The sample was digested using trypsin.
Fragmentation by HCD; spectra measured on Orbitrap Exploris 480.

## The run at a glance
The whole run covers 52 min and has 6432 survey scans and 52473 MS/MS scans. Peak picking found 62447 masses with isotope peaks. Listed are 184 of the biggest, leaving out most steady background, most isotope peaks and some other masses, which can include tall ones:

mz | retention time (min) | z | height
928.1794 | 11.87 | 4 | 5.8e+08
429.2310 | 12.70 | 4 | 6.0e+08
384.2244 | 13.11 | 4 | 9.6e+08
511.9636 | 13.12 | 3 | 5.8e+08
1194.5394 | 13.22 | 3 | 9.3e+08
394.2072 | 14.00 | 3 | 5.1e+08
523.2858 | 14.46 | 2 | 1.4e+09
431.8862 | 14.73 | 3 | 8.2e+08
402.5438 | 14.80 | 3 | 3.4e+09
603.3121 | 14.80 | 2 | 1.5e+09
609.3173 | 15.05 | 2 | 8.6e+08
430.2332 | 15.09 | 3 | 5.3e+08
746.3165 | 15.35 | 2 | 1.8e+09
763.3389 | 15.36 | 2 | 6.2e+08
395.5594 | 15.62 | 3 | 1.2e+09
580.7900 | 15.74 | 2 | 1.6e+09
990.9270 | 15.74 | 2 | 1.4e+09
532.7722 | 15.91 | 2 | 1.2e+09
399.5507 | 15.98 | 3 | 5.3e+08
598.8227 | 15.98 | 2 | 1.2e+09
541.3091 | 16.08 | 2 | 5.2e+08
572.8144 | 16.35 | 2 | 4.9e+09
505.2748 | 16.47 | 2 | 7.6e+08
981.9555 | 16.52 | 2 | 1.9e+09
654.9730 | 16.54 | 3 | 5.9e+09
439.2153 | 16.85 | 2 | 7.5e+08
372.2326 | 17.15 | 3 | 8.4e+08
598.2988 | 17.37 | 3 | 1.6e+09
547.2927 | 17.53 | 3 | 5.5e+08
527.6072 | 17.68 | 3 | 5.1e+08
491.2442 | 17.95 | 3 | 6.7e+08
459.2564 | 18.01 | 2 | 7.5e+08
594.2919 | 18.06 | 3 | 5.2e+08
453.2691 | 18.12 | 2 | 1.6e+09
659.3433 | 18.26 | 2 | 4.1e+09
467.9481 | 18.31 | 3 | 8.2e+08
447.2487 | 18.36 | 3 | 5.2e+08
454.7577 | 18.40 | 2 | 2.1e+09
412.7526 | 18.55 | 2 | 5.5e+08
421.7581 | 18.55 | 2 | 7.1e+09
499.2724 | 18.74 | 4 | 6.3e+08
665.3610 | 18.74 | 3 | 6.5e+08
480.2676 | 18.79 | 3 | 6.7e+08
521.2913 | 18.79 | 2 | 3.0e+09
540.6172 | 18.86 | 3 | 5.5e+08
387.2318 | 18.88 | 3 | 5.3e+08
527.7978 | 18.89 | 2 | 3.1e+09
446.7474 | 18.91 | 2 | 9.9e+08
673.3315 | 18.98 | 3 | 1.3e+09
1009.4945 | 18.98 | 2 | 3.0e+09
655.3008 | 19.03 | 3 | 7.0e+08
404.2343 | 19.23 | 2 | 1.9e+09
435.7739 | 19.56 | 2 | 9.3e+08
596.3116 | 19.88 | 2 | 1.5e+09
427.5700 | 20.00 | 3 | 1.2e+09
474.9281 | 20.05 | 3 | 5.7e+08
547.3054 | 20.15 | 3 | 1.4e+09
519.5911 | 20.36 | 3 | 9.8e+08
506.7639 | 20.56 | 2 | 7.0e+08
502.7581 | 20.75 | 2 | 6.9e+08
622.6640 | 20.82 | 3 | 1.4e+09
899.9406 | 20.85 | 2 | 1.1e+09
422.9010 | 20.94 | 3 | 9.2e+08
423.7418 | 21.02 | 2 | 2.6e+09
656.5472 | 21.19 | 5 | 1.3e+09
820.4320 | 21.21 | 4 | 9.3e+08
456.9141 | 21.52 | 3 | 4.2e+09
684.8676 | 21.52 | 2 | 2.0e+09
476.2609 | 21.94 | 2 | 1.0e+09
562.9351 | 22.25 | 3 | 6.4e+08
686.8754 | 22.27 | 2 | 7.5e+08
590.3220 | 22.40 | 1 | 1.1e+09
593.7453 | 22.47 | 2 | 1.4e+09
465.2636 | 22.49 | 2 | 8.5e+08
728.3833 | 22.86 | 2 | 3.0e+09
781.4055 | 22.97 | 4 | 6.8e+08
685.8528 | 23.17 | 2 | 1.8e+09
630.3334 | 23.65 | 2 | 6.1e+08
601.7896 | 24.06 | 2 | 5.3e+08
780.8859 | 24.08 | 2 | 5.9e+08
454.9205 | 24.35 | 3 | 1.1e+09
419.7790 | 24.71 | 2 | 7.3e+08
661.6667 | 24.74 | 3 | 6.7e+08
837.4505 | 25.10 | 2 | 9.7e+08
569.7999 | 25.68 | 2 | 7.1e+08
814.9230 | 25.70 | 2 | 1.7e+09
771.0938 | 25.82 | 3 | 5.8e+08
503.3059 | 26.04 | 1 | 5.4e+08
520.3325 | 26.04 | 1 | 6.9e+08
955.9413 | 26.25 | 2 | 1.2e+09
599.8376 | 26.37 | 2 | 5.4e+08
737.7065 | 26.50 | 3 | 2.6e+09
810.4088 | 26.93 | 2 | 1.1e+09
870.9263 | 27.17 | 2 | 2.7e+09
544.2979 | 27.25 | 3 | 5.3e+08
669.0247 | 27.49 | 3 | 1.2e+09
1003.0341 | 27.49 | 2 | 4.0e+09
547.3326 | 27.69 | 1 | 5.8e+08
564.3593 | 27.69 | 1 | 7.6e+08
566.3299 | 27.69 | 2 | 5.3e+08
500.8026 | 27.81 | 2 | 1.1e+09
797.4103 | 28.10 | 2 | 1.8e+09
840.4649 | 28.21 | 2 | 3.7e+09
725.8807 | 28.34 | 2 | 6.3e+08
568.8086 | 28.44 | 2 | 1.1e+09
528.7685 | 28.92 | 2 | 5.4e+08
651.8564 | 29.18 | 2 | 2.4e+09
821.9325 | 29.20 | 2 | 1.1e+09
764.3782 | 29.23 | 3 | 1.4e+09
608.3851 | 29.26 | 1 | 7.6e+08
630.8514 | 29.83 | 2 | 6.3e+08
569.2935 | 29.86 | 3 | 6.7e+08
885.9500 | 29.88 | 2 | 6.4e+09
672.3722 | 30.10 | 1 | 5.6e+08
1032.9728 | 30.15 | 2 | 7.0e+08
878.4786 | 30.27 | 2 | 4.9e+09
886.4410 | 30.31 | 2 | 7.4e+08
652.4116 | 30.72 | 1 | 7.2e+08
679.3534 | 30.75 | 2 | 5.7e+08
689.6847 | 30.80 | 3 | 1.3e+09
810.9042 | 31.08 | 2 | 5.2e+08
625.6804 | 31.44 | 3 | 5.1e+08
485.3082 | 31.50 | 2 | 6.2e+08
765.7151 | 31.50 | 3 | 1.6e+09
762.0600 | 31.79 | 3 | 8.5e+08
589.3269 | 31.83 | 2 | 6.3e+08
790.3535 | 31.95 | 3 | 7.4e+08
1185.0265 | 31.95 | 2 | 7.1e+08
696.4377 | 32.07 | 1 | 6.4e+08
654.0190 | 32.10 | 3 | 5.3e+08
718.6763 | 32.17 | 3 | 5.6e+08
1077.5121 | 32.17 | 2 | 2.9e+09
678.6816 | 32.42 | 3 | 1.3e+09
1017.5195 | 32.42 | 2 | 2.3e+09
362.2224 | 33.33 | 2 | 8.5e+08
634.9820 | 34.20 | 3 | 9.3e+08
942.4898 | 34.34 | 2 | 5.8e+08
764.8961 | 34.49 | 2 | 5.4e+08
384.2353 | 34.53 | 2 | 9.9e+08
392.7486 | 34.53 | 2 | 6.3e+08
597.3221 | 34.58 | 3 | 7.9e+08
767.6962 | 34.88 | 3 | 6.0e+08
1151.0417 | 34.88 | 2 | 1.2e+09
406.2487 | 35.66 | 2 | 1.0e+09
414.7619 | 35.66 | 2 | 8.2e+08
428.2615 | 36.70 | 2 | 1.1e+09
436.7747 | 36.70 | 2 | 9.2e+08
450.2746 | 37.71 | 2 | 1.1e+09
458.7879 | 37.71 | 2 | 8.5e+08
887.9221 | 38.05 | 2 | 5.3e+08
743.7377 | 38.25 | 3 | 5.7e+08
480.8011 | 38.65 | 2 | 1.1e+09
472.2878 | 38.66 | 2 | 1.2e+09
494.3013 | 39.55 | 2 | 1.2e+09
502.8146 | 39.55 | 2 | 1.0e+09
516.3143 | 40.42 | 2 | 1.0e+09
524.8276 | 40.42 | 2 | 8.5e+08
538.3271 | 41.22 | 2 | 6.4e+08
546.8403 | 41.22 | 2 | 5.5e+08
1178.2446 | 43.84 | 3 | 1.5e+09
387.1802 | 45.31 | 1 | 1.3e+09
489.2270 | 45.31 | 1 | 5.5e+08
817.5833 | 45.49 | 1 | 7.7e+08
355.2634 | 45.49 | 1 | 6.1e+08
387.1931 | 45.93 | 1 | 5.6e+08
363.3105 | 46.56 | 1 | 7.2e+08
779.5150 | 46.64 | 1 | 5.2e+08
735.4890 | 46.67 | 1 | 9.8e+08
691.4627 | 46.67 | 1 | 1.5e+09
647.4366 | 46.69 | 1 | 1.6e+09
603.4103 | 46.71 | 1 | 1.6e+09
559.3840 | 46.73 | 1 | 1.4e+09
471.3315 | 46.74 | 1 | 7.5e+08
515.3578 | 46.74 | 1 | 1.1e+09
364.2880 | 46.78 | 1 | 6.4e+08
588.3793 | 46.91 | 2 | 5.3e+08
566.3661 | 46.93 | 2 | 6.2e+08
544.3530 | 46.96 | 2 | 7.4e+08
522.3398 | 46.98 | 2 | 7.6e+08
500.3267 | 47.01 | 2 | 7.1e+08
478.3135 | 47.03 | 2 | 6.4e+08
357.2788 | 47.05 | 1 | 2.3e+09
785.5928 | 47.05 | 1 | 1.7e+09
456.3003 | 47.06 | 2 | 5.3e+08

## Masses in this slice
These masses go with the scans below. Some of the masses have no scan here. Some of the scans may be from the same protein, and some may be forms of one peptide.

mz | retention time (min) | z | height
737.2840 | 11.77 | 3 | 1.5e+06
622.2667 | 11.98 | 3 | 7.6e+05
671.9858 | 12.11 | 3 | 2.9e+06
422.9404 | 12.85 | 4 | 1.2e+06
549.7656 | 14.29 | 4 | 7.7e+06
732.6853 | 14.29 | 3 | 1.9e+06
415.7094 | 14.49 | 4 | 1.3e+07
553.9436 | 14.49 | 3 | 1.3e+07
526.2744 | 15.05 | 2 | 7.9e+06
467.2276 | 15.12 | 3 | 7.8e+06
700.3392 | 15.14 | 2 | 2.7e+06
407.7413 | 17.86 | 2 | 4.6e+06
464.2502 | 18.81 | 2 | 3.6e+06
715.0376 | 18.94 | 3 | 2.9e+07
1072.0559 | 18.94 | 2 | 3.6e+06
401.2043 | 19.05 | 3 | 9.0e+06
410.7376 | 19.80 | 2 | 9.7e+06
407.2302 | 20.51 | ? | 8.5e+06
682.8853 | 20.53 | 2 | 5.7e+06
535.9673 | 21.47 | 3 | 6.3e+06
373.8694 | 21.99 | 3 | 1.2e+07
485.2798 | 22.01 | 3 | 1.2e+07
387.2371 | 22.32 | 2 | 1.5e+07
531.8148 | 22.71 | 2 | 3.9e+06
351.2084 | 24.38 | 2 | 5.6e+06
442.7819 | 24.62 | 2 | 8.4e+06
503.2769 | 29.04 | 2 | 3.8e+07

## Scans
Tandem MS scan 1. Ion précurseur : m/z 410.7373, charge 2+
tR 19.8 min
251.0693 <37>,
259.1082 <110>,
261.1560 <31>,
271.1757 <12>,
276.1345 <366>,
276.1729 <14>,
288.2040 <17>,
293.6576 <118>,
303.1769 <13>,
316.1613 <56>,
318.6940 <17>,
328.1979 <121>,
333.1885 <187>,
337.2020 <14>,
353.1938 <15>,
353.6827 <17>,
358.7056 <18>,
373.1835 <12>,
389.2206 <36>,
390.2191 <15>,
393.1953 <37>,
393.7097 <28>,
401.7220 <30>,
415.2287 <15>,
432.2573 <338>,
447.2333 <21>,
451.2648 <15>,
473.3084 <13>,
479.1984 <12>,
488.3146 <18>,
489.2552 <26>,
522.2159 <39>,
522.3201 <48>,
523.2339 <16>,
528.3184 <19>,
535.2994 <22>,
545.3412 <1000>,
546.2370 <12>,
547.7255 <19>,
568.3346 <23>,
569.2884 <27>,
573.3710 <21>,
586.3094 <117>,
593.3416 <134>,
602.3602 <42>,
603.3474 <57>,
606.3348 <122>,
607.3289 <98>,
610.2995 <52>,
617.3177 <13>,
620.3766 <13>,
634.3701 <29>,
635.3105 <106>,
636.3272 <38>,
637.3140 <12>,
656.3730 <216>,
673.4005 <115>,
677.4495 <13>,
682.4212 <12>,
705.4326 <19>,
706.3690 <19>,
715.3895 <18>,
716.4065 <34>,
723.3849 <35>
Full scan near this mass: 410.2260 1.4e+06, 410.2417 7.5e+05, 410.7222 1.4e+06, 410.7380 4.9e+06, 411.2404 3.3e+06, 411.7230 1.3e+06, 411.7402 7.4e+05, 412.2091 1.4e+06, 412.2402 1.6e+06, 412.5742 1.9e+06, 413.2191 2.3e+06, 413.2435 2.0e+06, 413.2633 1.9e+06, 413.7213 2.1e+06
Possible peptides: not identified

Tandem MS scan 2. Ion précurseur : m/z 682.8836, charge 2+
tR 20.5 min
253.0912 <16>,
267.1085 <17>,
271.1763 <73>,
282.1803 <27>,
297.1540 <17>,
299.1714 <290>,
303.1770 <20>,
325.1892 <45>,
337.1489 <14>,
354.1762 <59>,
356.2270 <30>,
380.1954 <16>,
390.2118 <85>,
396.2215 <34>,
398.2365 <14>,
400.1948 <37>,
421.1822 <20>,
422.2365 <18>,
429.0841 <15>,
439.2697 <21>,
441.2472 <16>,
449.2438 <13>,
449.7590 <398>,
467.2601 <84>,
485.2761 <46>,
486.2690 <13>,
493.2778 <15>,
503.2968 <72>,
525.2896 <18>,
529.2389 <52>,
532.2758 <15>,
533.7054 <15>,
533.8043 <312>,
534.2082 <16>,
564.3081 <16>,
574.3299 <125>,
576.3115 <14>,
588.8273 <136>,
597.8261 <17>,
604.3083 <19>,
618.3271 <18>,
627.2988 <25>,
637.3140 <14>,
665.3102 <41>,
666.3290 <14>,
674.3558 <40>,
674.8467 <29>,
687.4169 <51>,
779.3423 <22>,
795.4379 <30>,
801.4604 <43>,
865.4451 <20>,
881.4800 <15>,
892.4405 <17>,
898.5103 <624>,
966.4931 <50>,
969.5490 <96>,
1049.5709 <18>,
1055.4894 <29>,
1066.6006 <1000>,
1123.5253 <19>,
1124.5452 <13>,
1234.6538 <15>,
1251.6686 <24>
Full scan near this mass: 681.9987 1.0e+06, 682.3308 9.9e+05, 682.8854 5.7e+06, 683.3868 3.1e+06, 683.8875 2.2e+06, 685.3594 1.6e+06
Possible peptides: {"IGQPAPNLALSQR": "firm, 99%"}
Peak annotations: a3+ 271.1763; int QPA 297.1540; b3+ 299.1714; y2+ 303.1770; int PNL 325.1892; int GQPA 354.1762; int PAPN 380.1954; y3+ 390.2118; b4+ 396.2215; a5+ 439.2697; y8-NH3++ 441.2472; b5-H2O+ 449.2438; y8++ 449.7590; b5+ 467.2601; y9++ 485.2761; y4-NH3+ 486.2690; int PAPNL 493.2778; y4+ 503.2968; y10-NH3++ 525.2896; y10++ 533.8043; b6+ 564.3081; y5+ 574.3299; y11-H2O++ 588.8273; y11++ 597.8261; y6+ 687.4169; y7+ 801.4604; y8-NH3+ 881.4800; y8+ 898.5103; y9+ 969.5490; y10-NH3+ 1049.5709; y10+ 1066.6006; y12-NH3+ 1234.6538; y12+ 1251.6686

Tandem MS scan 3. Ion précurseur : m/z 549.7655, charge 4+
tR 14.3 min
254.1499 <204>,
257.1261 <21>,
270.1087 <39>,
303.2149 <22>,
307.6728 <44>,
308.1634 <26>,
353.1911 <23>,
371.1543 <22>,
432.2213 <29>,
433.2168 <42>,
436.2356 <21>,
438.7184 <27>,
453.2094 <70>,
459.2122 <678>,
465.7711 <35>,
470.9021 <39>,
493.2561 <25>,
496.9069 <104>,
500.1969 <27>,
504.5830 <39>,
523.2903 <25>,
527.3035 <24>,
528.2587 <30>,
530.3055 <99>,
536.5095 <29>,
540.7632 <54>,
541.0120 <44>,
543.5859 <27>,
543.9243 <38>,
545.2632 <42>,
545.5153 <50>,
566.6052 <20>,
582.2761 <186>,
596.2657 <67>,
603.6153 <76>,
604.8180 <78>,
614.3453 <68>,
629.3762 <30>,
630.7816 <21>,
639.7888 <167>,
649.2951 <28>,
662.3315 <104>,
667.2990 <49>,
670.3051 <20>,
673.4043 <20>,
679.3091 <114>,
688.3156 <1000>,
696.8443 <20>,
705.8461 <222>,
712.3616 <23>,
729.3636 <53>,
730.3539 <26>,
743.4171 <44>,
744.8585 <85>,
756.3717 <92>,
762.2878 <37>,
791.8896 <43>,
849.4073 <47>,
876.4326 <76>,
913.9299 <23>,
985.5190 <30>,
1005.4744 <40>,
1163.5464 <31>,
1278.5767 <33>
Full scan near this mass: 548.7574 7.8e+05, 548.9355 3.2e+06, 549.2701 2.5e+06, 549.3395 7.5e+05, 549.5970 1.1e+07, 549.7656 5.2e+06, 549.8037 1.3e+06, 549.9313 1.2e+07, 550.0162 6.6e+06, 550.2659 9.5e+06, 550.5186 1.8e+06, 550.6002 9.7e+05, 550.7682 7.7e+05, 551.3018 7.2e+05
Possible peptides: {"QQIEDATSDYDKEKLQER": "firm, 99%"}
Peak annotations: b2+ 257.1261; y3+ 432.2213; y7++ 465.7711; y11+++ 470.9021; y12+++ 504.5830; y8++ 523.2903; y4-H2O+ 527.3035; y13+++ 528.2587; precursor-H2O++++ 545.2632; precursor-NH3++++ 545.5153; y14+++ 566.6052; b5-H2O+ 596.2657; y9++ 604.8180; y10++ 662.3315; b6-H2O+ 667.2990; y5+ 673.4043; y11-H2O++ 696.8443; y11++ 705.8461; y12++ 756.3717; y13++ 791.8896; y14++ 849.4073; y15++ 913.9299
Looks chimeric with: GTLPDGTEFDSSHKR (3+), giving y2+ 303.2149; y6+ 729.3636; y7+ 876.4326; y8+ 1005.4744; y10+ 1163.5464; y11+ 1278.5767

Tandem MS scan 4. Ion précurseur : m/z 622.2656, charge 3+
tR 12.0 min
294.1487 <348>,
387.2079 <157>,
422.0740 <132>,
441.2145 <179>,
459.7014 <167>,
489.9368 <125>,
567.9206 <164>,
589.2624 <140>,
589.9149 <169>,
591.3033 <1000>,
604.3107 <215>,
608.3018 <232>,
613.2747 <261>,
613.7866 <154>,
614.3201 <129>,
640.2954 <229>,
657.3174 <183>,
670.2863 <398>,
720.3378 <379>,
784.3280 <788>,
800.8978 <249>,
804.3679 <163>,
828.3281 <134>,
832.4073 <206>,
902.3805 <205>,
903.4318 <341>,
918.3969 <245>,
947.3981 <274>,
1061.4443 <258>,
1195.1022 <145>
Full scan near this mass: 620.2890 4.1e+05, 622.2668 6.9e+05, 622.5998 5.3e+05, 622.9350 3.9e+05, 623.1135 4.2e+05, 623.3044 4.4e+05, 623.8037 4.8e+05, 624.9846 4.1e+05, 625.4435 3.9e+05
Possible peptides: {"QKAEEAM[+15.9949]NYNDNFM[+15.9949]K": "firm, 99%"}
Peak annotations: y2+ 294.1487; y3+ 441.2145; b8++ 459.7014; b6-NH3+ 640.2954; b6+ 657.3174; y5+ 670.2863; y6+ 784.3280; b7+ 804.3679; b8+ 918.3969; y7+ 947.3981; y8+ 1061.4443

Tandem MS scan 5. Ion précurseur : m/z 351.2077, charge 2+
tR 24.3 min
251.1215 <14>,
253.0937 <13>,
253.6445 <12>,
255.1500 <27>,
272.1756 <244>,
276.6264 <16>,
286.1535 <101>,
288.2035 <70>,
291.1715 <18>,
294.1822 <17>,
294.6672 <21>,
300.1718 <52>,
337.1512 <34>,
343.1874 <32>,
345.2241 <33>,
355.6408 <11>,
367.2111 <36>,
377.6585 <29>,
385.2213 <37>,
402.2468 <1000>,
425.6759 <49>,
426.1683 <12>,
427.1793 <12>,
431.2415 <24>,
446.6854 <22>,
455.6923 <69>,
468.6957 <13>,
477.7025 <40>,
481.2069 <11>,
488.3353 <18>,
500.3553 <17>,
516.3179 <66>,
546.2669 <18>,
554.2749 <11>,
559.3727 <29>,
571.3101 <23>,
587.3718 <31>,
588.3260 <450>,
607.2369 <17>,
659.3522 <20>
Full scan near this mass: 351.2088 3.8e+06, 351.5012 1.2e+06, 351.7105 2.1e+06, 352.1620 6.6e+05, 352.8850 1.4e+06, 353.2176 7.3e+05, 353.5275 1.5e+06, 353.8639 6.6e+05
Possible peptides: unassigned

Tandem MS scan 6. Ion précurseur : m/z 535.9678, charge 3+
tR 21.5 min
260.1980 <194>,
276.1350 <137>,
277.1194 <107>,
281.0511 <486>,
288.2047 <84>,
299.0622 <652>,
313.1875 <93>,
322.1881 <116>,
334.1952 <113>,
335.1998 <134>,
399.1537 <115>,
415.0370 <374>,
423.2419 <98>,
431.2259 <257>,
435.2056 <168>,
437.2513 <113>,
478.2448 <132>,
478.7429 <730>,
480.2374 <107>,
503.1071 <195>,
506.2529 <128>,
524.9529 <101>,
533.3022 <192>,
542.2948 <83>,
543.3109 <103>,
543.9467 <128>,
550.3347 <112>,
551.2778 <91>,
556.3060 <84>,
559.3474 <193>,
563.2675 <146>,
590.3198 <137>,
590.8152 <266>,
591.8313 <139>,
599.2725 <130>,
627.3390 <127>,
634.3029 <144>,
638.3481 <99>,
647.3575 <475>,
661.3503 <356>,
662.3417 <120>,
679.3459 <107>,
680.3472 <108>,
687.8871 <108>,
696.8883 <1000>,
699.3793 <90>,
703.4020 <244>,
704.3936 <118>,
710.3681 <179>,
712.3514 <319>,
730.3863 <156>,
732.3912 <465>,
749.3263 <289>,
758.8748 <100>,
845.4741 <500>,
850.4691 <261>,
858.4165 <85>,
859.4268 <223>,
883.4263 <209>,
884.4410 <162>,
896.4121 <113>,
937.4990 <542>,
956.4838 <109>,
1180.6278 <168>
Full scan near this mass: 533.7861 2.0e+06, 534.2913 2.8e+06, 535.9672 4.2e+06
Possible peptides: {"NVVLDKSFGSPTITK": "firm, 99%"}
Peak annotations: b3+ 313.1875; b6++ 335.1998; y10++ 533.3022; y5+ 559.3474; y11++ 590.8152; y12-H2O++ 638.3481; y12++ 647.3575; y13-H2O++ 687.8871; y13++ 696.8883; y7+ 703.4020; b14++ 730.3863; y8+ 850.4691; y9+ 937.4990; y11+ 1180.6278

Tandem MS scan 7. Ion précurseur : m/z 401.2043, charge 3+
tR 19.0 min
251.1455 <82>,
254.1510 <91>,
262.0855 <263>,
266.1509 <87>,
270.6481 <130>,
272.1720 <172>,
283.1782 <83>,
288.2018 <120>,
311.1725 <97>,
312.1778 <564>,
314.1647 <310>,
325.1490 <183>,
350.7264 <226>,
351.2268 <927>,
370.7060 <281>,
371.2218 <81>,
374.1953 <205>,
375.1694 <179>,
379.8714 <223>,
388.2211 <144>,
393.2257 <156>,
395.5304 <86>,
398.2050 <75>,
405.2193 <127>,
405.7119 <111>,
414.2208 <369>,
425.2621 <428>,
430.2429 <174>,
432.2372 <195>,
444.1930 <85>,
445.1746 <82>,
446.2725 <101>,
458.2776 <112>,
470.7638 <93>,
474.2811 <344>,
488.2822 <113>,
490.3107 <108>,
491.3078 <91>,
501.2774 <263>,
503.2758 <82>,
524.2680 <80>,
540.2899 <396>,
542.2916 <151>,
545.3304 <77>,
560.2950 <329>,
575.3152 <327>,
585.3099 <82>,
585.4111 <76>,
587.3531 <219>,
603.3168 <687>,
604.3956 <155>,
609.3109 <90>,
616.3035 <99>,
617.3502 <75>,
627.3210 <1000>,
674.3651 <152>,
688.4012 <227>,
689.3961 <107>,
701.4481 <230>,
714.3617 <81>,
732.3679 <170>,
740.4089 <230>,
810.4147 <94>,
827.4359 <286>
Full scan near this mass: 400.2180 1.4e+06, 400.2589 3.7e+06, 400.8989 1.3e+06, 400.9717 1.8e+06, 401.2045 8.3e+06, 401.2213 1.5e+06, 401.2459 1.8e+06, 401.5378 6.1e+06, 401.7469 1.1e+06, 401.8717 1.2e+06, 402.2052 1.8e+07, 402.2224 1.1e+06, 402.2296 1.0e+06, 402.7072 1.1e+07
Possible peptides: {"M[+15.9949]NLSLSDLHR": "firm, 99%"}
Peak annotations: b2+ 262.0855; y4++ 270.6481; b3-CH4SO+ 311.1725; y2+ 312.1778; y5++ 314.1647; y6++ 370.7060; b3+ 375.1694; precursor-CH4SO+++ 379.8714; precursor-NH3+++ 395.5304; b4-CH4SO+ 398.2050; y7-H2O++ 405.2193; y7-NH3++ 405.7119; y7++ 414.2208; y3+ 425.2621; b4-H2O+ 444.1930; b4-NH3+ 445.1746; y8++ 470.7638; y4+ 540.2899; y5-H2O+ 609.3109; y5+ 627.3210; y6+ 740.4089; y7-NH3+ 810.4147; y7+ 827.4359

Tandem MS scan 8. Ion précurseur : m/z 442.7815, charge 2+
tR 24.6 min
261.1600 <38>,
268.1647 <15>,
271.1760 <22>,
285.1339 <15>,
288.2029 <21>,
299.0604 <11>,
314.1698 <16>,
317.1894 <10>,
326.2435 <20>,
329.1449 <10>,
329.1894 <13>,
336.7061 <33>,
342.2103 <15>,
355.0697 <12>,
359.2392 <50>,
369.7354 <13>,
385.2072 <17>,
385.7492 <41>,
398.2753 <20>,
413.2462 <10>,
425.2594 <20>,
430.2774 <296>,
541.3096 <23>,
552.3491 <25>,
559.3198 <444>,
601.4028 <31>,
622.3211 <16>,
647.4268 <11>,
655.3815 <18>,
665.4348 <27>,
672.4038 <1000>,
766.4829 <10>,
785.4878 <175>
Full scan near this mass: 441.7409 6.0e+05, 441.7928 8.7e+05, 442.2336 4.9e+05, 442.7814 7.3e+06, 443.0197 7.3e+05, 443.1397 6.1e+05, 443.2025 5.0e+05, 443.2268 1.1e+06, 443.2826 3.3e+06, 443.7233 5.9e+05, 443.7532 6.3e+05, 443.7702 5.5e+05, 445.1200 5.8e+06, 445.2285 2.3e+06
Possible peptides: {"VLLEAALR": "firm, 99%"}
Peak annotations: y2-NH3+ 271.1760; y2+ 288.2029; int LEA 314.1698; b3+ 326.2435; y6++ 336.7061; y3-NH3+ 342.2103; y3+ 359.2392; int LEAA 385.2072; y4-NH3+ 413.2462; y4+ 430.2774; y5-H2O+ 541.3096; y5+ 559.3198; y6-NH3+ 655.3815; y6+ 672.4038; y7+ 785.4878

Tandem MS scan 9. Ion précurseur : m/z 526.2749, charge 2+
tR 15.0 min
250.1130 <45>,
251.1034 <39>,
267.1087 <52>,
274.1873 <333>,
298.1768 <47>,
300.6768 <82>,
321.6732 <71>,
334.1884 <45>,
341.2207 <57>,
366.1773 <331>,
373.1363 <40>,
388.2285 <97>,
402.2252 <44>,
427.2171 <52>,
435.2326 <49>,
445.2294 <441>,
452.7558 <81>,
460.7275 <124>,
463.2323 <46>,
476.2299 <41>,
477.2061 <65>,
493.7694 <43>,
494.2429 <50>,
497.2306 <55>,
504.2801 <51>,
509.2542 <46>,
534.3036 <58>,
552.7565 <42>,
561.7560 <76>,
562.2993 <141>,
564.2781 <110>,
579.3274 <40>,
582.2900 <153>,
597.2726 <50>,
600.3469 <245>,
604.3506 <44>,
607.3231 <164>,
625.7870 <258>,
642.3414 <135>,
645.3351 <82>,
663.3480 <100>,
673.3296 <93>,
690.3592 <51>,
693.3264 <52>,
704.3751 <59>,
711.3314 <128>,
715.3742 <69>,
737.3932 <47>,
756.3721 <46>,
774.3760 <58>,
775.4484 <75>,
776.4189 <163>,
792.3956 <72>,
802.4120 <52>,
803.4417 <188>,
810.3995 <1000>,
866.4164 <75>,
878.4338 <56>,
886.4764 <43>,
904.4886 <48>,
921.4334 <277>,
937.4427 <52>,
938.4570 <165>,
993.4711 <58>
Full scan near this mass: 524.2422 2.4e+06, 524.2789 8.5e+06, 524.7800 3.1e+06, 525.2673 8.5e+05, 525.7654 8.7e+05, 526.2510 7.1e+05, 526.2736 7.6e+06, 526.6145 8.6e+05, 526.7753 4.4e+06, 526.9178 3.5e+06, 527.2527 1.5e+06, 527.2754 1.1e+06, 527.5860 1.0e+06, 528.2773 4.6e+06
Possible peptides: {"LQVEHPVTE": "fair, 80%", "IQVEHPVTE": "speculative, 20%"}
Leucine and isoleucine cannot be told apart here.
Protein: Propionyl-CoA carboxylase, alpha subunit (pccA, Q1DDA2)
Peak annotations for the first candidate: int EH 267.1087; int PVT 298.1768; int HPV 334.1884; b3+ 341.2207; int VEH 366.1773; b7++ 402.2252; y4-H2O+ 427.2171; int HPVT 435.2326; y4+ 445.2294; y8-H2O++ 460.7275; int VEHP 463.2323; y5-H2O+ 564.2781; a5+ 579.3274; y5+ 582.2900; b5+ 607.3231; y6-H2O+ 693.3264; b6+ 704.3751; y6+ 711.3314; a7+ 775.4484; y7-H2O+ 792.3956; b7+ 803.4417; y7+ 810.3995; b8-H2O+ 886.4764; b8+ 904.4886; y8-NH3+ 921.4334; y8+ 938.4570

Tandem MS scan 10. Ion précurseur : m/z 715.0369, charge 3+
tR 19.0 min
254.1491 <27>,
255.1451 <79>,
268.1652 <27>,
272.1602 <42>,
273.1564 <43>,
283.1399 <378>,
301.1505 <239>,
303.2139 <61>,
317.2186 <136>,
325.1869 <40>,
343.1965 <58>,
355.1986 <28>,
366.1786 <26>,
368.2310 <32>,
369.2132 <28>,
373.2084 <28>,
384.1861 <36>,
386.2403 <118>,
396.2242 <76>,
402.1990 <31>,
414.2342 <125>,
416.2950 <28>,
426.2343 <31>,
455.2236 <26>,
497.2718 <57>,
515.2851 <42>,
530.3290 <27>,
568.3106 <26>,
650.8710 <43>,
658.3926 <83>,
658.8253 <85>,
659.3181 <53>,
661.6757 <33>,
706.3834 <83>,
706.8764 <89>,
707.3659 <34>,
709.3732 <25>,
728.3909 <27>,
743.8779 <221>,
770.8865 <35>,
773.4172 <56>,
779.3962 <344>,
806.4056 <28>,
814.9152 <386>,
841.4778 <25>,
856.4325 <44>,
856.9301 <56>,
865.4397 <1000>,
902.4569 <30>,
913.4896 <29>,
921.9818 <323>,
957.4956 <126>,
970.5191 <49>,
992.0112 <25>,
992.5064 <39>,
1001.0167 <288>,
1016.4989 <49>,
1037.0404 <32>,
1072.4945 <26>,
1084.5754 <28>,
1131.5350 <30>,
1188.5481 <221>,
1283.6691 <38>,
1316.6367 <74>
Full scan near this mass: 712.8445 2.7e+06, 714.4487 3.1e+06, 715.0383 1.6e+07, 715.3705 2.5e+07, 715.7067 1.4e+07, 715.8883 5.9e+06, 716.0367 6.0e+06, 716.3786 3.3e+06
Possible peptides: {"AASAITAAGLKGDNEDQNVGIK": "firm, 99%"}
Peak annotations: int SAI-H2O 254.1491; int SAI 272.1602; a4+ 273.1564; b4-H2O+ 283.1399; b4+ 301.1505; y3+ 317.2186; int ASAI 343.1965; int SAIT 373.2084; a5+ 386.2403; b5-H2O+ 396.2242; b5+ 414.2342; b6-H2O+ 497.2718; b6+ 515.2851; y5+ 530.3290; b7-H2O+ 568.3106; y6+ 658.3926; y12++ 658.8253; y14++ 743.8779; y15-NH3++ 770.8865; y7+ 773.4172; y15++ 779.3962; y16-NH3++ 806.4056; y16++ 814.9152; y17-H2O++ 856.4325; y17-NH3++ 856.9301; y17++ 865.4397; y8+ 902.4569; y18++ 921.9818; y19++ 957.4956; y20-H2O++ 992.0112; y20-NH3++ 992.5064; y20++ 1001.0167; y9+ 1016.4989; y10+ 1131.5350; y11+ 1188.5481; y12+ 1316.6367

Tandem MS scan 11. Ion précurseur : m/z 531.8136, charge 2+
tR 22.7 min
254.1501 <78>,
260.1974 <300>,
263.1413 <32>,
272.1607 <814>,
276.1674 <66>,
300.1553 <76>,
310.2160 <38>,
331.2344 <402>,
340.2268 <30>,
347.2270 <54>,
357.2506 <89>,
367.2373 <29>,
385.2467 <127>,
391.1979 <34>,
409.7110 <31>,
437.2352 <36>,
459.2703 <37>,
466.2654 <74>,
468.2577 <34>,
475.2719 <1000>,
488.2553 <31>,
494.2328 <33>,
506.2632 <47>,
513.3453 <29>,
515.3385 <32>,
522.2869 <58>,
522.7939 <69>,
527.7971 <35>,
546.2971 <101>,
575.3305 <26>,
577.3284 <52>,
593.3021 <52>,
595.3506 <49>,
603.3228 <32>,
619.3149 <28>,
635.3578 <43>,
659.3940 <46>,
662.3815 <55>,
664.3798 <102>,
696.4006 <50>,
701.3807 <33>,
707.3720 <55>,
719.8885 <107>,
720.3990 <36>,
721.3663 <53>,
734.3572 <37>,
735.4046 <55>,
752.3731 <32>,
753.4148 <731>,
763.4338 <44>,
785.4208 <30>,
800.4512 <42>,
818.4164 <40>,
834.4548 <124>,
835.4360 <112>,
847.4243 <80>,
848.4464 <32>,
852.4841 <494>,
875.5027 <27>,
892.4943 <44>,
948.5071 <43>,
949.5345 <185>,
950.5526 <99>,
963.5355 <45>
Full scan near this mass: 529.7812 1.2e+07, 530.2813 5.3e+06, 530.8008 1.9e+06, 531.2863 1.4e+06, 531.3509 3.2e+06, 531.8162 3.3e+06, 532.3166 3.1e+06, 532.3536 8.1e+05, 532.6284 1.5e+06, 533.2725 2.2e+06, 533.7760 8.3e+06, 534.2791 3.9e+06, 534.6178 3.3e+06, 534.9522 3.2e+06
Possible peptides: {"LPVGTTFVTK": "firm, 99%"}
Peak annotations: int PVG 254.1501; b3+ 310.2160; y3+ 347.2270; b4+ 367.2373; y9-H2O++ 466.2654; y9++ 475.2719; y5-H2O+ 577.3284; y5+ 595.3506; y6+ 696.4006; y7-H2O+ 735.4046; y7+ 753.4148; y8+ 852.4841; y9+ 949.5345

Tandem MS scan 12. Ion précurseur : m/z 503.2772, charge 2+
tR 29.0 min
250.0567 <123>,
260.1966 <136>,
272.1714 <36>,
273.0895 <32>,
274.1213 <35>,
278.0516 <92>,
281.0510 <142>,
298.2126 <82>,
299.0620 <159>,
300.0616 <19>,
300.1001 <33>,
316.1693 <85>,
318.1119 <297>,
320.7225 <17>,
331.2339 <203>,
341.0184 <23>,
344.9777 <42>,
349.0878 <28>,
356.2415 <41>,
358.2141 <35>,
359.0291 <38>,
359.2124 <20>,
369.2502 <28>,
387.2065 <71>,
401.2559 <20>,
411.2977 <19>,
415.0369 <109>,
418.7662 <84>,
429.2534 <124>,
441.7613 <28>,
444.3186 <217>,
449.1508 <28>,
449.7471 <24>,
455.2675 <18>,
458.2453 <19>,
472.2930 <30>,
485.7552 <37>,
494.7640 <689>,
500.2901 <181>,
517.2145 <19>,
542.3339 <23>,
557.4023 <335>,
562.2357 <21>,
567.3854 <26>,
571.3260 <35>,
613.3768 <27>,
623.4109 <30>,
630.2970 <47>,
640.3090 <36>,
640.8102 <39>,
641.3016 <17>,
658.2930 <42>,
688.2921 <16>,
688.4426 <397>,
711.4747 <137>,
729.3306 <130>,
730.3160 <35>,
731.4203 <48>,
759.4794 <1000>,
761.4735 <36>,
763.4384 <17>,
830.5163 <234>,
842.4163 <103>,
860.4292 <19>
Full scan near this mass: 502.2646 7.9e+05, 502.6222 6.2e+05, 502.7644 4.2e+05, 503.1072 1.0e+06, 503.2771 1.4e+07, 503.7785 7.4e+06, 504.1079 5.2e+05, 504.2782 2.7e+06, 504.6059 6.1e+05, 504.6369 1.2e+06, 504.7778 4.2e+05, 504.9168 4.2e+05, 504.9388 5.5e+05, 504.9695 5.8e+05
Possible peptides: no confident match

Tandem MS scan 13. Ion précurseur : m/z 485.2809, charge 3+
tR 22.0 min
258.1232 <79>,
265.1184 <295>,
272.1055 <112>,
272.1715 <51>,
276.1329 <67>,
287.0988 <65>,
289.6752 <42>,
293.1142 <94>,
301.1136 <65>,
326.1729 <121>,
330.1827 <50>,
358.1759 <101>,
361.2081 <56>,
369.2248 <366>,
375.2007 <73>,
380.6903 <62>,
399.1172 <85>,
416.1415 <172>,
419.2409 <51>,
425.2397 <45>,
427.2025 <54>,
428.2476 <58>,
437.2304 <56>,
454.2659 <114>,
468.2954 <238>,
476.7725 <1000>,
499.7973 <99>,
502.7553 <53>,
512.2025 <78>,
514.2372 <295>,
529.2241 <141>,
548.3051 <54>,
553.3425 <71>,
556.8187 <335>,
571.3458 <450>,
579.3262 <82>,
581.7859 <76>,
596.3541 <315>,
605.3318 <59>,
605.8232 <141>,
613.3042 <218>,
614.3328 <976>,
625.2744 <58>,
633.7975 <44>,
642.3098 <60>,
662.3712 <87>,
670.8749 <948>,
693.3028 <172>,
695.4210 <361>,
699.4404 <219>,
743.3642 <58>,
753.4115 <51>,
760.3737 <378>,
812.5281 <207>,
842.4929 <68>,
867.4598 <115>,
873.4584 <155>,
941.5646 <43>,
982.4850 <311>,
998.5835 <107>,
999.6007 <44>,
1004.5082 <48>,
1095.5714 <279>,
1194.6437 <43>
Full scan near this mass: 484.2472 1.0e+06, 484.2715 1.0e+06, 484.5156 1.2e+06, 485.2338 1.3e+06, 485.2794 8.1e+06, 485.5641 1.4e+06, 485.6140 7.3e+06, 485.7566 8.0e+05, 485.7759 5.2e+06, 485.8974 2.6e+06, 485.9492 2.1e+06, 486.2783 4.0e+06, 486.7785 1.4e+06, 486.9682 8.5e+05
Possible peptides: {"ILDNGEIKPLDVK": "firm, 99%"}
Peak annotations: int DNG 287.0988; int NGE 301.1136; int PLD 326.1729; y3+ 361.2081; int DNGE 416.1415; int PLDV 425.2397; int GEIK 428.2476; int KPLD 454.2659; y9++ 499.7973; y10-NH3++ 548.3051; y10++ 556.8187; y5+ 571.3458; y11-H2O++ 605.3318; y11-NH3++ 605.8232; y11++ 614.3328; b6+ 642.3098; y12++ 670.8749; y6+ 699.4404; y7+ 812.5281; y8+ 941.5646; y9+ 998.5835

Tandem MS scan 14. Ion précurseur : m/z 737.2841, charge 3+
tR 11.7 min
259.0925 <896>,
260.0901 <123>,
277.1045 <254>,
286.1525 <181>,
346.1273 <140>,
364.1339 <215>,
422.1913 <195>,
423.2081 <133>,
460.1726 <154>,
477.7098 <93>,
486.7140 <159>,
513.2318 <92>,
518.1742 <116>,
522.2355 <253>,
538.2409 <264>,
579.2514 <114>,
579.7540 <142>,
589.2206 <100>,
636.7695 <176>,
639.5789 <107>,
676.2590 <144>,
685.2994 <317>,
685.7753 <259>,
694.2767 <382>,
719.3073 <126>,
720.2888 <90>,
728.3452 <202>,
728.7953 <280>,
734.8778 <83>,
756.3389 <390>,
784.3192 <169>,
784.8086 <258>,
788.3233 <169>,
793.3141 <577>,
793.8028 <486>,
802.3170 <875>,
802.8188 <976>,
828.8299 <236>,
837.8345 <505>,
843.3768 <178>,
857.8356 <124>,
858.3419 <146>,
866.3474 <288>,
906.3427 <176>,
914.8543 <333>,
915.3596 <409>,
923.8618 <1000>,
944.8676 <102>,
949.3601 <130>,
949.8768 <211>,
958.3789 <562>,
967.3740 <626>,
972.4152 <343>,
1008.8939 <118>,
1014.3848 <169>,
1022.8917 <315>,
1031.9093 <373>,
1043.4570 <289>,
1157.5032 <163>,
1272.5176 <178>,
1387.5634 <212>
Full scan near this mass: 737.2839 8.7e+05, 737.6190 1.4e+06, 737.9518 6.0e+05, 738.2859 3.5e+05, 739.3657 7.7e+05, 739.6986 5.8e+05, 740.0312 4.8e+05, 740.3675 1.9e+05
Possible peptides: {"ERHDFASEANDDSEAGDSEE": "firm, 99%"}
Peak annotations: y2-H2O+ 259.0925; int GDS 260.0901; y2+ 277.1045; b2+ 286.1525; y3-H2O+ 346.1273; y3+ 364.1339; b7++ 422.1913; b3+ 423.2081; b8-H2O++ 477.7098; b8++ 486.7140; b9-H2O++ 513.2318; y5-H2O+ 518.1742; b9++ 522.2355; b4+ 538.2409; b10++ 579.2514; b10++ isotope 579.7540; y6-H2O+ 589.2206; b11++ 636.7695; b5+ 685.2994; b12-NH3++ 685.7753; b12++ 694.2767; a6+ 728.3452; b13-H2O++ 728.7953; b6+ 756.3389; b14-H2O++ 793.3141; b14-NH3++ 793.8028; b14++ 802.3170; b14++ isotope 802.8188; b15-H2O++ 828.8299; b15++ 837.8345; b7+ 843.3768; b16-NH3++ 857.8356; b16-NH3++ isotope 858.3419; b16++ 866.3474; b17-H2O++ 914.8543; b17-NH3++ 915.3596; b17++ 923.8618; b18-H2O++ 958.3789; b18++ 967.3740; b8+ 972.4152; b19-H2O++ 1022.8917; b19++ 1031.9093; b9+ 1043.4570; b10+ 1157.5032; b11+ 1272.5176; b12+ 1387.5634

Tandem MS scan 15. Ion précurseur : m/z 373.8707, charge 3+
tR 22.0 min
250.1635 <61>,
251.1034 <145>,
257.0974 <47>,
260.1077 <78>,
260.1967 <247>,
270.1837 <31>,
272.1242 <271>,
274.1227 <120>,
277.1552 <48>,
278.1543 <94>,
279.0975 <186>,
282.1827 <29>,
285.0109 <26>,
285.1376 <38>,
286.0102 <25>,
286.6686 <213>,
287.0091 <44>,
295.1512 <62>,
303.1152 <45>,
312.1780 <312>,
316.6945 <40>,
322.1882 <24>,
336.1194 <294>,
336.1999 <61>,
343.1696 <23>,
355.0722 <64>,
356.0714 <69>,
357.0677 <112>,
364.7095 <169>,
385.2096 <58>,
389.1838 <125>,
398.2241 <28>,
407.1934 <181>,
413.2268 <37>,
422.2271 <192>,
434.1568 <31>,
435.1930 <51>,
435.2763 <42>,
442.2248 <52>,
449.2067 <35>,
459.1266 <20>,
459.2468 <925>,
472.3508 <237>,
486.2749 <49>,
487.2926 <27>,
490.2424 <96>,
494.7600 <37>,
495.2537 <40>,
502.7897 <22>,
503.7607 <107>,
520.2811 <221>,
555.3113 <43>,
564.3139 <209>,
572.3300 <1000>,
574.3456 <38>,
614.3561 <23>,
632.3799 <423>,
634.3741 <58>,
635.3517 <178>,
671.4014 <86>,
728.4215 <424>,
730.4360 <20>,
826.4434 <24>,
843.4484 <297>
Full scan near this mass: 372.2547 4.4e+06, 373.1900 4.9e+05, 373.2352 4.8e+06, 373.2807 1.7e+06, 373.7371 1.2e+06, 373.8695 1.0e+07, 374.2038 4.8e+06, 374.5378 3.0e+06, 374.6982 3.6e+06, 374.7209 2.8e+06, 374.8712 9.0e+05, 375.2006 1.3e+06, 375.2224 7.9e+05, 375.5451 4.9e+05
Possible peptides: unassigned

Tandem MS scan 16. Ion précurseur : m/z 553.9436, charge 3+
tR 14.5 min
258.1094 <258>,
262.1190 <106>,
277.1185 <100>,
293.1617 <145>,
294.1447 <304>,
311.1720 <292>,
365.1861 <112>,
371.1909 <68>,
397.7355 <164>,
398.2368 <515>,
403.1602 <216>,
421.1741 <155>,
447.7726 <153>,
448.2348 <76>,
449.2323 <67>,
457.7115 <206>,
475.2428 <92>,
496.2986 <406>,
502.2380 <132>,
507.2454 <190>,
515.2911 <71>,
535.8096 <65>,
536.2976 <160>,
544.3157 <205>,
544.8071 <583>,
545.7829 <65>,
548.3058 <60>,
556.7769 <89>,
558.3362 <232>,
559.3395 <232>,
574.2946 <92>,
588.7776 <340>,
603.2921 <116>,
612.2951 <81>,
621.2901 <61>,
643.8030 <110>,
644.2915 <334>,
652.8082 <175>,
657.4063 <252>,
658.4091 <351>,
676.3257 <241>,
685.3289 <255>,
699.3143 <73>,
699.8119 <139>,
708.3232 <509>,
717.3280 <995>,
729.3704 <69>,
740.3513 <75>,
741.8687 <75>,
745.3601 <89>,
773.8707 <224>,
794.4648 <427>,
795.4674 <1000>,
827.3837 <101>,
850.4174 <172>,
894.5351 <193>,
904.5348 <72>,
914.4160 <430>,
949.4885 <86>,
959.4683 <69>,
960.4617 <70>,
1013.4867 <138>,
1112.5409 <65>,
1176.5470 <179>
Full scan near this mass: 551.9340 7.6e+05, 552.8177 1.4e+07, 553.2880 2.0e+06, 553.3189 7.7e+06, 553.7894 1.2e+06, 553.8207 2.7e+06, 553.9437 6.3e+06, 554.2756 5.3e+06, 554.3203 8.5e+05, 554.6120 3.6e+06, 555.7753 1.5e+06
Possible peptides: {"LIEQYVSSHTHAM[+15.9949]K": "firm, 99%"}
Peak annotations: y2-NH3+ 277.1185; y2+ 294.1447; y3+ 365.1861; int IEQ 371.1909; int EQY-H2O 403.1602; int EQY 421.1741; y8++ 457.7115; y9-CH4SO++ 475.2428; y9++ 507.2454; y10-CH4SO++ 556.7769; y10++ 588.7776; y5+ 603.2921; y11-H2O++ 643.8030; y11-NH3++ 644.2915; y11++ 652.8082; y12-CH4SO++ 685.3289; y12-H2O++ 708.3232; y12++ 717.3280; y6+ 740.3513; y13-CH4SO++ 741.8687; y13++ 773.8707; y7+ 827.3837; y8-CH4SO+ 850.4174; y8+ 914.4160; y9-CH4SO+ 949.4885; y9+ 1013.4867; y10+ 1176.5470
Looks chimeric with: NPVHVLQAAR (2+), giving b3+ 311.1720; y5+ 558.3362; y6+ 657.4063; y7+ 794.4648

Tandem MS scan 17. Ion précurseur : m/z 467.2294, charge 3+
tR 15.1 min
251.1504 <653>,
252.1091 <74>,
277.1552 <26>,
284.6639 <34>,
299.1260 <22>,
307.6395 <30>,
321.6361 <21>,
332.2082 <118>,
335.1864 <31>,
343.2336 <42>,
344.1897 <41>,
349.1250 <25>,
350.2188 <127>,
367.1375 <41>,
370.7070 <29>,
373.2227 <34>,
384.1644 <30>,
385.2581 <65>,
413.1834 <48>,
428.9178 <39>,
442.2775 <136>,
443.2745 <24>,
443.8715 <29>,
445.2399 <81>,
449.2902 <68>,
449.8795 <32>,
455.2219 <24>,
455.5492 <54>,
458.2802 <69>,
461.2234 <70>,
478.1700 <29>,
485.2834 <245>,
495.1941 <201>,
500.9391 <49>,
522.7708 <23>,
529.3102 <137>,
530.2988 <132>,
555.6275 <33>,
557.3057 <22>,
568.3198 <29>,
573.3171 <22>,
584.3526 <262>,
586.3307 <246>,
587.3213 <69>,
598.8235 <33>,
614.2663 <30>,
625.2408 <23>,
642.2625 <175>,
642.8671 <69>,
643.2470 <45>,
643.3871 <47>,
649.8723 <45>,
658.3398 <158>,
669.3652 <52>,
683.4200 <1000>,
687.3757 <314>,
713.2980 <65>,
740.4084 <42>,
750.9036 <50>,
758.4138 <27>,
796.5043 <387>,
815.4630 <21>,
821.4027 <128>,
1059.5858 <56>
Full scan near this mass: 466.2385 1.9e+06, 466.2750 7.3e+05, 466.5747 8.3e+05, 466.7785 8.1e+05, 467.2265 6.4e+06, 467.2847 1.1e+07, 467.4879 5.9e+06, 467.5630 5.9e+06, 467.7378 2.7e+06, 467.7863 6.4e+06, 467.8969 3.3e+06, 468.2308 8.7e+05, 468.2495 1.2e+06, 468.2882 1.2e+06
Possible peptides: {"NHDQFATGSGPLR": "firm, 99%"}
Peak annotations: b2+ 252.1091; y6-H2O++ 284.6639; b5++ 321.6361; y7-H2O++ 335.1864; y7++ 344.1897; b3-H2O+ 349.1250; b3+ 367.1375; y8-H2O++ 370.7070; y3+ 385.2581; y4+ 442.2775; precursor-H2O+++ 461.2234; b4-NH3+ 478.1700; b4+ 495.1941; y5+ 529.3102; y6-H2O+ 568.3198; y6+ 586.3307; a5+ 614.2663; b5-NH3+ 625.2408; b5+ 642.2625; y7-H2O+ 669.3652; y7+ 687.3757; b6+ 713.2980; y8-H2O+ 740.4084; y8+ 758.4138
Looks chimeric with: HLVVPVNR (2+), giving b2+ 251.1504; b3+ 350.2188; b4+ 449.2902; y4+ 485.2834; y5+ 584.3526; y6+ 683.4200; y7+ 796.5043

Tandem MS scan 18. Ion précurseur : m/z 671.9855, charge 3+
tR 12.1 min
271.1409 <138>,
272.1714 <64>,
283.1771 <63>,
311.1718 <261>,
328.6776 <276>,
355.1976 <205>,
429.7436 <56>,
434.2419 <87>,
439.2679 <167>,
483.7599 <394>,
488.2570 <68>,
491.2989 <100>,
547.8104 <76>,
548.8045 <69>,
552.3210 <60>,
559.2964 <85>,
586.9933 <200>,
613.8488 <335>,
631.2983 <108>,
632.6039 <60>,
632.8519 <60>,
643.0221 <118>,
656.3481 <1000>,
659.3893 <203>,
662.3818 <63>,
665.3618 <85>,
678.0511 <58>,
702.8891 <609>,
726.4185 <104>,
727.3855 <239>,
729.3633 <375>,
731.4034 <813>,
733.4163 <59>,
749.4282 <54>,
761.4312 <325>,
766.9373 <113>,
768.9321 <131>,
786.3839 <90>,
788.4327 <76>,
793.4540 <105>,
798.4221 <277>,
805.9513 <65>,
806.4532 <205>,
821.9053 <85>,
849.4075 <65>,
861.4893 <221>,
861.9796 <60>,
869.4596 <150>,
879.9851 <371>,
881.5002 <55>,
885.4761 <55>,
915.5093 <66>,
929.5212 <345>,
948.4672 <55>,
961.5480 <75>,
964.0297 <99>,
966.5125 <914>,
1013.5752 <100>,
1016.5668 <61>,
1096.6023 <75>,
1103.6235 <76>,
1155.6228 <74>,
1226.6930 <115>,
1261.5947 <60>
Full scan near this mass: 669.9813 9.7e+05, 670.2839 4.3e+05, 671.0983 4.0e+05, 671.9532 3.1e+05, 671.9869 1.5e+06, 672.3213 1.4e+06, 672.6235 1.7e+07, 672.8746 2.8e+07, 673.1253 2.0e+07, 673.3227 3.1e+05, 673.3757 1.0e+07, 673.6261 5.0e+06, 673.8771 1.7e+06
Possible peptides: {"GEGQANPVTGNTC[+57.0215]DNVKPR": "good, 90%"}
Peak annotations: y2+ 272.1714; y11++ 631.2983; y13++ 729.3633; y14++ 786.3839; y15++ 821.9053; y11+ 1261.5947

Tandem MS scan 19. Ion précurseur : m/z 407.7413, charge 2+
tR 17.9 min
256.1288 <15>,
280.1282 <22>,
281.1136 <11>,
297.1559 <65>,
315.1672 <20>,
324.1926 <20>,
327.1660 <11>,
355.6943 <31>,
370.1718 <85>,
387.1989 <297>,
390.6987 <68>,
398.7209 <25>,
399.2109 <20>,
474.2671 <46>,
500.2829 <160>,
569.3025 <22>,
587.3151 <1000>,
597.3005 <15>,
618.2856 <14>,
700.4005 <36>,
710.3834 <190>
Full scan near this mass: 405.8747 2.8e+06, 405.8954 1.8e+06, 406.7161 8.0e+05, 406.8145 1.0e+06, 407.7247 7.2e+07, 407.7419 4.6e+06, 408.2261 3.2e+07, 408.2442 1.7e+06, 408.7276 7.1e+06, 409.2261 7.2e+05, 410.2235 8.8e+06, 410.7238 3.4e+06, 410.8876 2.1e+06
Possible peptides: {"AGVLAEVR": "tentative, 60%"}
Peak annotations: y4+ 474.2671

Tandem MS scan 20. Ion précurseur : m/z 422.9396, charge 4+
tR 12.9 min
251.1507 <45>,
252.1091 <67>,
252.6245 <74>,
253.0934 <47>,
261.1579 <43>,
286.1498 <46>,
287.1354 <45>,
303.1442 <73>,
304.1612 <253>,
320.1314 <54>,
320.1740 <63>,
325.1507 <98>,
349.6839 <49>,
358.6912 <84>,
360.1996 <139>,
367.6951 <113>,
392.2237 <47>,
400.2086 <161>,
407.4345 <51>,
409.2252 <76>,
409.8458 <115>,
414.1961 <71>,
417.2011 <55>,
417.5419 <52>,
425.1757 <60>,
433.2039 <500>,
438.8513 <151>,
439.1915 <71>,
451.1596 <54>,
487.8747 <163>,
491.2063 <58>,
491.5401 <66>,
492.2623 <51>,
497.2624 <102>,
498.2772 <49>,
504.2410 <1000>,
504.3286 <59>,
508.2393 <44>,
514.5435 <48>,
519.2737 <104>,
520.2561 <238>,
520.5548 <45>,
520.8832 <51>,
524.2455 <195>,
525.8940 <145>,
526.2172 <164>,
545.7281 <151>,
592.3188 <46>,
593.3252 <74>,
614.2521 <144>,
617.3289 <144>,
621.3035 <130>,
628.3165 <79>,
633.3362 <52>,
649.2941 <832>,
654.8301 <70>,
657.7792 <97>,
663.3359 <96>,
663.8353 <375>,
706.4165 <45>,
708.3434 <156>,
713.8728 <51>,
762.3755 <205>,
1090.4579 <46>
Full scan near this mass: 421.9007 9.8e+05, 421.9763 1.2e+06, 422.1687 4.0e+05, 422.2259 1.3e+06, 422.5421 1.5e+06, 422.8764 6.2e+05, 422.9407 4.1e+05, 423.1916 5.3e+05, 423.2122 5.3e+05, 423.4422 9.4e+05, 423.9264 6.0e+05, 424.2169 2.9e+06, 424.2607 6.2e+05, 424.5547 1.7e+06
Possible peptides: {"LNFSHGDYEEHGQR": "firm, 98%"}
Peak annotations: y2-NH3+ 286.1498; y3+ 360.1996; y10+++ 409.8458; y11+++ 438.8513; y12+++ 487.8747; y4+ 497.2624; y13+++ 525.8940; y9++ 545.7281; y10++ 614.2521; y11++ 657.7792; y9+ 1090.4579
Looks chimeric with: YRAEELAEER (3+), giving y2+ 304.1612; b2+ 320.1740; y3+ 433.2039; y4+ 504.2410; b4+ 520.2561; y5+ 617.3289; b5+ 649.2941; b6+ 762.3755

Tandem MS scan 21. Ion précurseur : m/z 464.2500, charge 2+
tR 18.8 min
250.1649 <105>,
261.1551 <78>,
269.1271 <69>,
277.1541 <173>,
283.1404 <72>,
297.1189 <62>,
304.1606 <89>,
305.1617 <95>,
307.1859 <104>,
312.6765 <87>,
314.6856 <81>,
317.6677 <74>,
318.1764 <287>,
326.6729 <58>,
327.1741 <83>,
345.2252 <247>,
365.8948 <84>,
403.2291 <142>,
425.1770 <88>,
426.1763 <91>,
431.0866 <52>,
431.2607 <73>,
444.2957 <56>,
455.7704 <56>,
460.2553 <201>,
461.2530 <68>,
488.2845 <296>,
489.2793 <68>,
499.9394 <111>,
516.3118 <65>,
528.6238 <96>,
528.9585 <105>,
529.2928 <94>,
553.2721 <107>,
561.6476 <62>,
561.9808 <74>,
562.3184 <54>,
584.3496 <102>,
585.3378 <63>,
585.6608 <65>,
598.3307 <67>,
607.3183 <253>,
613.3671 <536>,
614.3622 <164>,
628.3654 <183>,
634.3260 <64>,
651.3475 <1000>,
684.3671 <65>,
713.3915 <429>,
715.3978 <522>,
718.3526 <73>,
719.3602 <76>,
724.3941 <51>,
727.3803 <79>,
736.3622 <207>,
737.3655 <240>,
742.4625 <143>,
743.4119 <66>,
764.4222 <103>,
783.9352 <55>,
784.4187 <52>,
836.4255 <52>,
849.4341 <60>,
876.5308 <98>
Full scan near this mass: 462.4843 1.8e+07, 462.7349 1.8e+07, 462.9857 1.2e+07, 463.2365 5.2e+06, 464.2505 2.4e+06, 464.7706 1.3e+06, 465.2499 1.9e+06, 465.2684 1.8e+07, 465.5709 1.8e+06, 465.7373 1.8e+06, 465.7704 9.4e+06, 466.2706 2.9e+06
Possible peptides: {"YLYEIAR": "tentative, 40%"}
Peak annotations: b2+ 277.1541; y5-NH3++ 317.6677; y4+ 488.2845; y5-NH3+ 634.3260; y5+ 651.3475; y6+ 764.4222

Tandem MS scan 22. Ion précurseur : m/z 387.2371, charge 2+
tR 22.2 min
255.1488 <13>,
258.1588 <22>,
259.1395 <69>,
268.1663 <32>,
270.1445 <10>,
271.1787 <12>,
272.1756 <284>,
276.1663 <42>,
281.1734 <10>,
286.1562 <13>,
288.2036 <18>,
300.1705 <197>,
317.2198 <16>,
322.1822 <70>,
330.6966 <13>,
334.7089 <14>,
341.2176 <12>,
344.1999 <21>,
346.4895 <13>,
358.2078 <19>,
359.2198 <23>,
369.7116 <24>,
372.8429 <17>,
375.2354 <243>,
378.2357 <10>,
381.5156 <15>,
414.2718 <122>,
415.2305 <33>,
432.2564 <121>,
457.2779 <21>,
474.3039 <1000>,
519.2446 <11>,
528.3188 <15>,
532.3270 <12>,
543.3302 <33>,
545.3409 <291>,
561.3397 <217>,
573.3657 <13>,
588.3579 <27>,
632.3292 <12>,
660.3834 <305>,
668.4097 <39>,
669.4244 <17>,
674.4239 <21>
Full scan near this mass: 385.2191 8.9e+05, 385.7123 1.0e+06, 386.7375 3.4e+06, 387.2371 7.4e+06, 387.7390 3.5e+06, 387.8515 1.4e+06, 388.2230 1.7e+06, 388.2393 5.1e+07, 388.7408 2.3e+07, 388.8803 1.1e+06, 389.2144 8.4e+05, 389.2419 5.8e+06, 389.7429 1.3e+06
Possible peptides: {"NILGSLR picked at isotope +1": "speculative, 30%", "IGPFIAR": "speculative, 25%"}
Different peptides fit this precursor.
Peak annotations for the first candidate: y2-NH3+ 271.1787; y2+ 288.2036; b3+ 341.2176; y3-NH3+ 358.2078; y3+ 375.2354; y4-NH3+ 415.2305; y4+ 432.2564; y5-NH3+ 528.3188; y5+ 545.3409

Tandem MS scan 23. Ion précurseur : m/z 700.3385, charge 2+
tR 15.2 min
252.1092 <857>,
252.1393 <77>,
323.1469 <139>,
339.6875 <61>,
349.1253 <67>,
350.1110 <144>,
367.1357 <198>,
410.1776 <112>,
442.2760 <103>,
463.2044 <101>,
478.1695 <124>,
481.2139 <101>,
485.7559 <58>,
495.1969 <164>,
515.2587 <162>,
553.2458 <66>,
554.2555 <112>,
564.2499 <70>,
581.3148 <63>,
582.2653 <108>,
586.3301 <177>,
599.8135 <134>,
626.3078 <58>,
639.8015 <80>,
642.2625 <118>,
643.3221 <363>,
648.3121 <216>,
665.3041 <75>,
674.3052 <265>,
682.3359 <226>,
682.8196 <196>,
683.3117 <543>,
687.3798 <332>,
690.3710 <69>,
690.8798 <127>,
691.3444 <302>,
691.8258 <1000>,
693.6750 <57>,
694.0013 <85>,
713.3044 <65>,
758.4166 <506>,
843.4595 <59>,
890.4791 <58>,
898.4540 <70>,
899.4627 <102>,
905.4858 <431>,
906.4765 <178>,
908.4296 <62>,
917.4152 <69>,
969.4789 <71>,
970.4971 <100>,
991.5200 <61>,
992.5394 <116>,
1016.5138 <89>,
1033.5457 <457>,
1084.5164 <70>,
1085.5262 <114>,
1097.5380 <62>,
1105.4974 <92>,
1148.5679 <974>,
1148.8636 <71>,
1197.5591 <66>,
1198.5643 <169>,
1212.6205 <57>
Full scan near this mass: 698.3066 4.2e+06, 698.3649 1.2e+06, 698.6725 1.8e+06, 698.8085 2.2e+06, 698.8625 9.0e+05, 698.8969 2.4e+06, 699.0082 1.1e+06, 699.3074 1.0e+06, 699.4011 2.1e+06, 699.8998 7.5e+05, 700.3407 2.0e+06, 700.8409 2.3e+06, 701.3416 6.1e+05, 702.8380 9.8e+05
Same neutral mass as scan 17, in a different charge state and at about the same time. Shared peaks include that scan's b3+, b4+, b5+, b6+, y4+, y6+, y7+ and y8+.
Possible peptides: {"NHDQFATGSGPLR": "firm, 99%"}
Peak annotations: b2+ 252.1092; b3-H2O+ 349.1253; b3-NH3+ 350.1110; b3+ 367.1357; y4+ 442.2760; b4-NH3+ 478.1695; b4+ 495.1969; y6+ 586.3301; b5+ 642.2625; y12++ 643.3221; y7+ 687.3798; precursor-H2O++ 691.3444; precursor-NH3++ 691.8258; b6+ 713.3044; y8+ 758.4166; y9+ 905.4858; y10-NH3+ 1016.5138; y10+ 1033.5457; y11+ 1148.5679

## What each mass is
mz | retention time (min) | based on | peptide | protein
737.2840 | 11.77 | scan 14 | ERHDFASEANDDSEAGDSEE | -
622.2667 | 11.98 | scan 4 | QKAEEAM[+15.9949]NYNDNFM[+15.9949]K | -
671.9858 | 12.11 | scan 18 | GEGQANPVTGNTC[+57.0215]DNVKPR | -
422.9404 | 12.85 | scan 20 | LNFSHGDYEEHGQR | -
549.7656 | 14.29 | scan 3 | QQIEDATSDYDKEKLQER | -
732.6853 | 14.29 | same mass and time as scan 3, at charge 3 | QQIEDATSDYDKEKLQER | -
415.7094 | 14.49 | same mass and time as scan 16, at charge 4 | LIEQYVSSHTHAM[+15.9949]K | -
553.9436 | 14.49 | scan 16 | LIEQYVSSHTHAM[+15.9949]K | -
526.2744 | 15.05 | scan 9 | LQVEHPVTE (I or L uncertain) | pccA
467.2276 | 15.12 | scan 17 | NHDQFATGSGPLR | -
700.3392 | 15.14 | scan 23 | NHDQFATGSGPLR | -
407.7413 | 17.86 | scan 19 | AGVLAEVR (uncertain) | -
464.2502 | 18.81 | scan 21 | YLYEIAR (only a guess) | -
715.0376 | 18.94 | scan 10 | AASAITAAGLKGDNEDQNVGIK | -
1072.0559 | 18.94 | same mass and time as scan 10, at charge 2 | AASAITAAGLKGDNEDQNVGIK | -
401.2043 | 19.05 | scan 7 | M[+15.9949]NLSLSDLHR | -
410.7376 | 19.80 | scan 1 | unknown | -
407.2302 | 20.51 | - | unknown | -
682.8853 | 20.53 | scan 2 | IGQPAPNLALSQR | -
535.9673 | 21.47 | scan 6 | NVVLDKSFGSPTITK | -
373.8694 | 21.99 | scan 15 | unknown | -
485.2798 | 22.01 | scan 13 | ILDNGEIKPLDVK | -
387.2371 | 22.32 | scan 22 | NILGSLR picked at isotope +1 (only a guess) | -
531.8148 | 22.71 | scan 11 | LPVGTTFVTK | -
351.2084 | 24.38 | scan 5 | unknown | -
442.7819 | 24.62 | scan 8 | VLLEAALR | -
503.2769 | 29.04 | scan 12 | unknown | -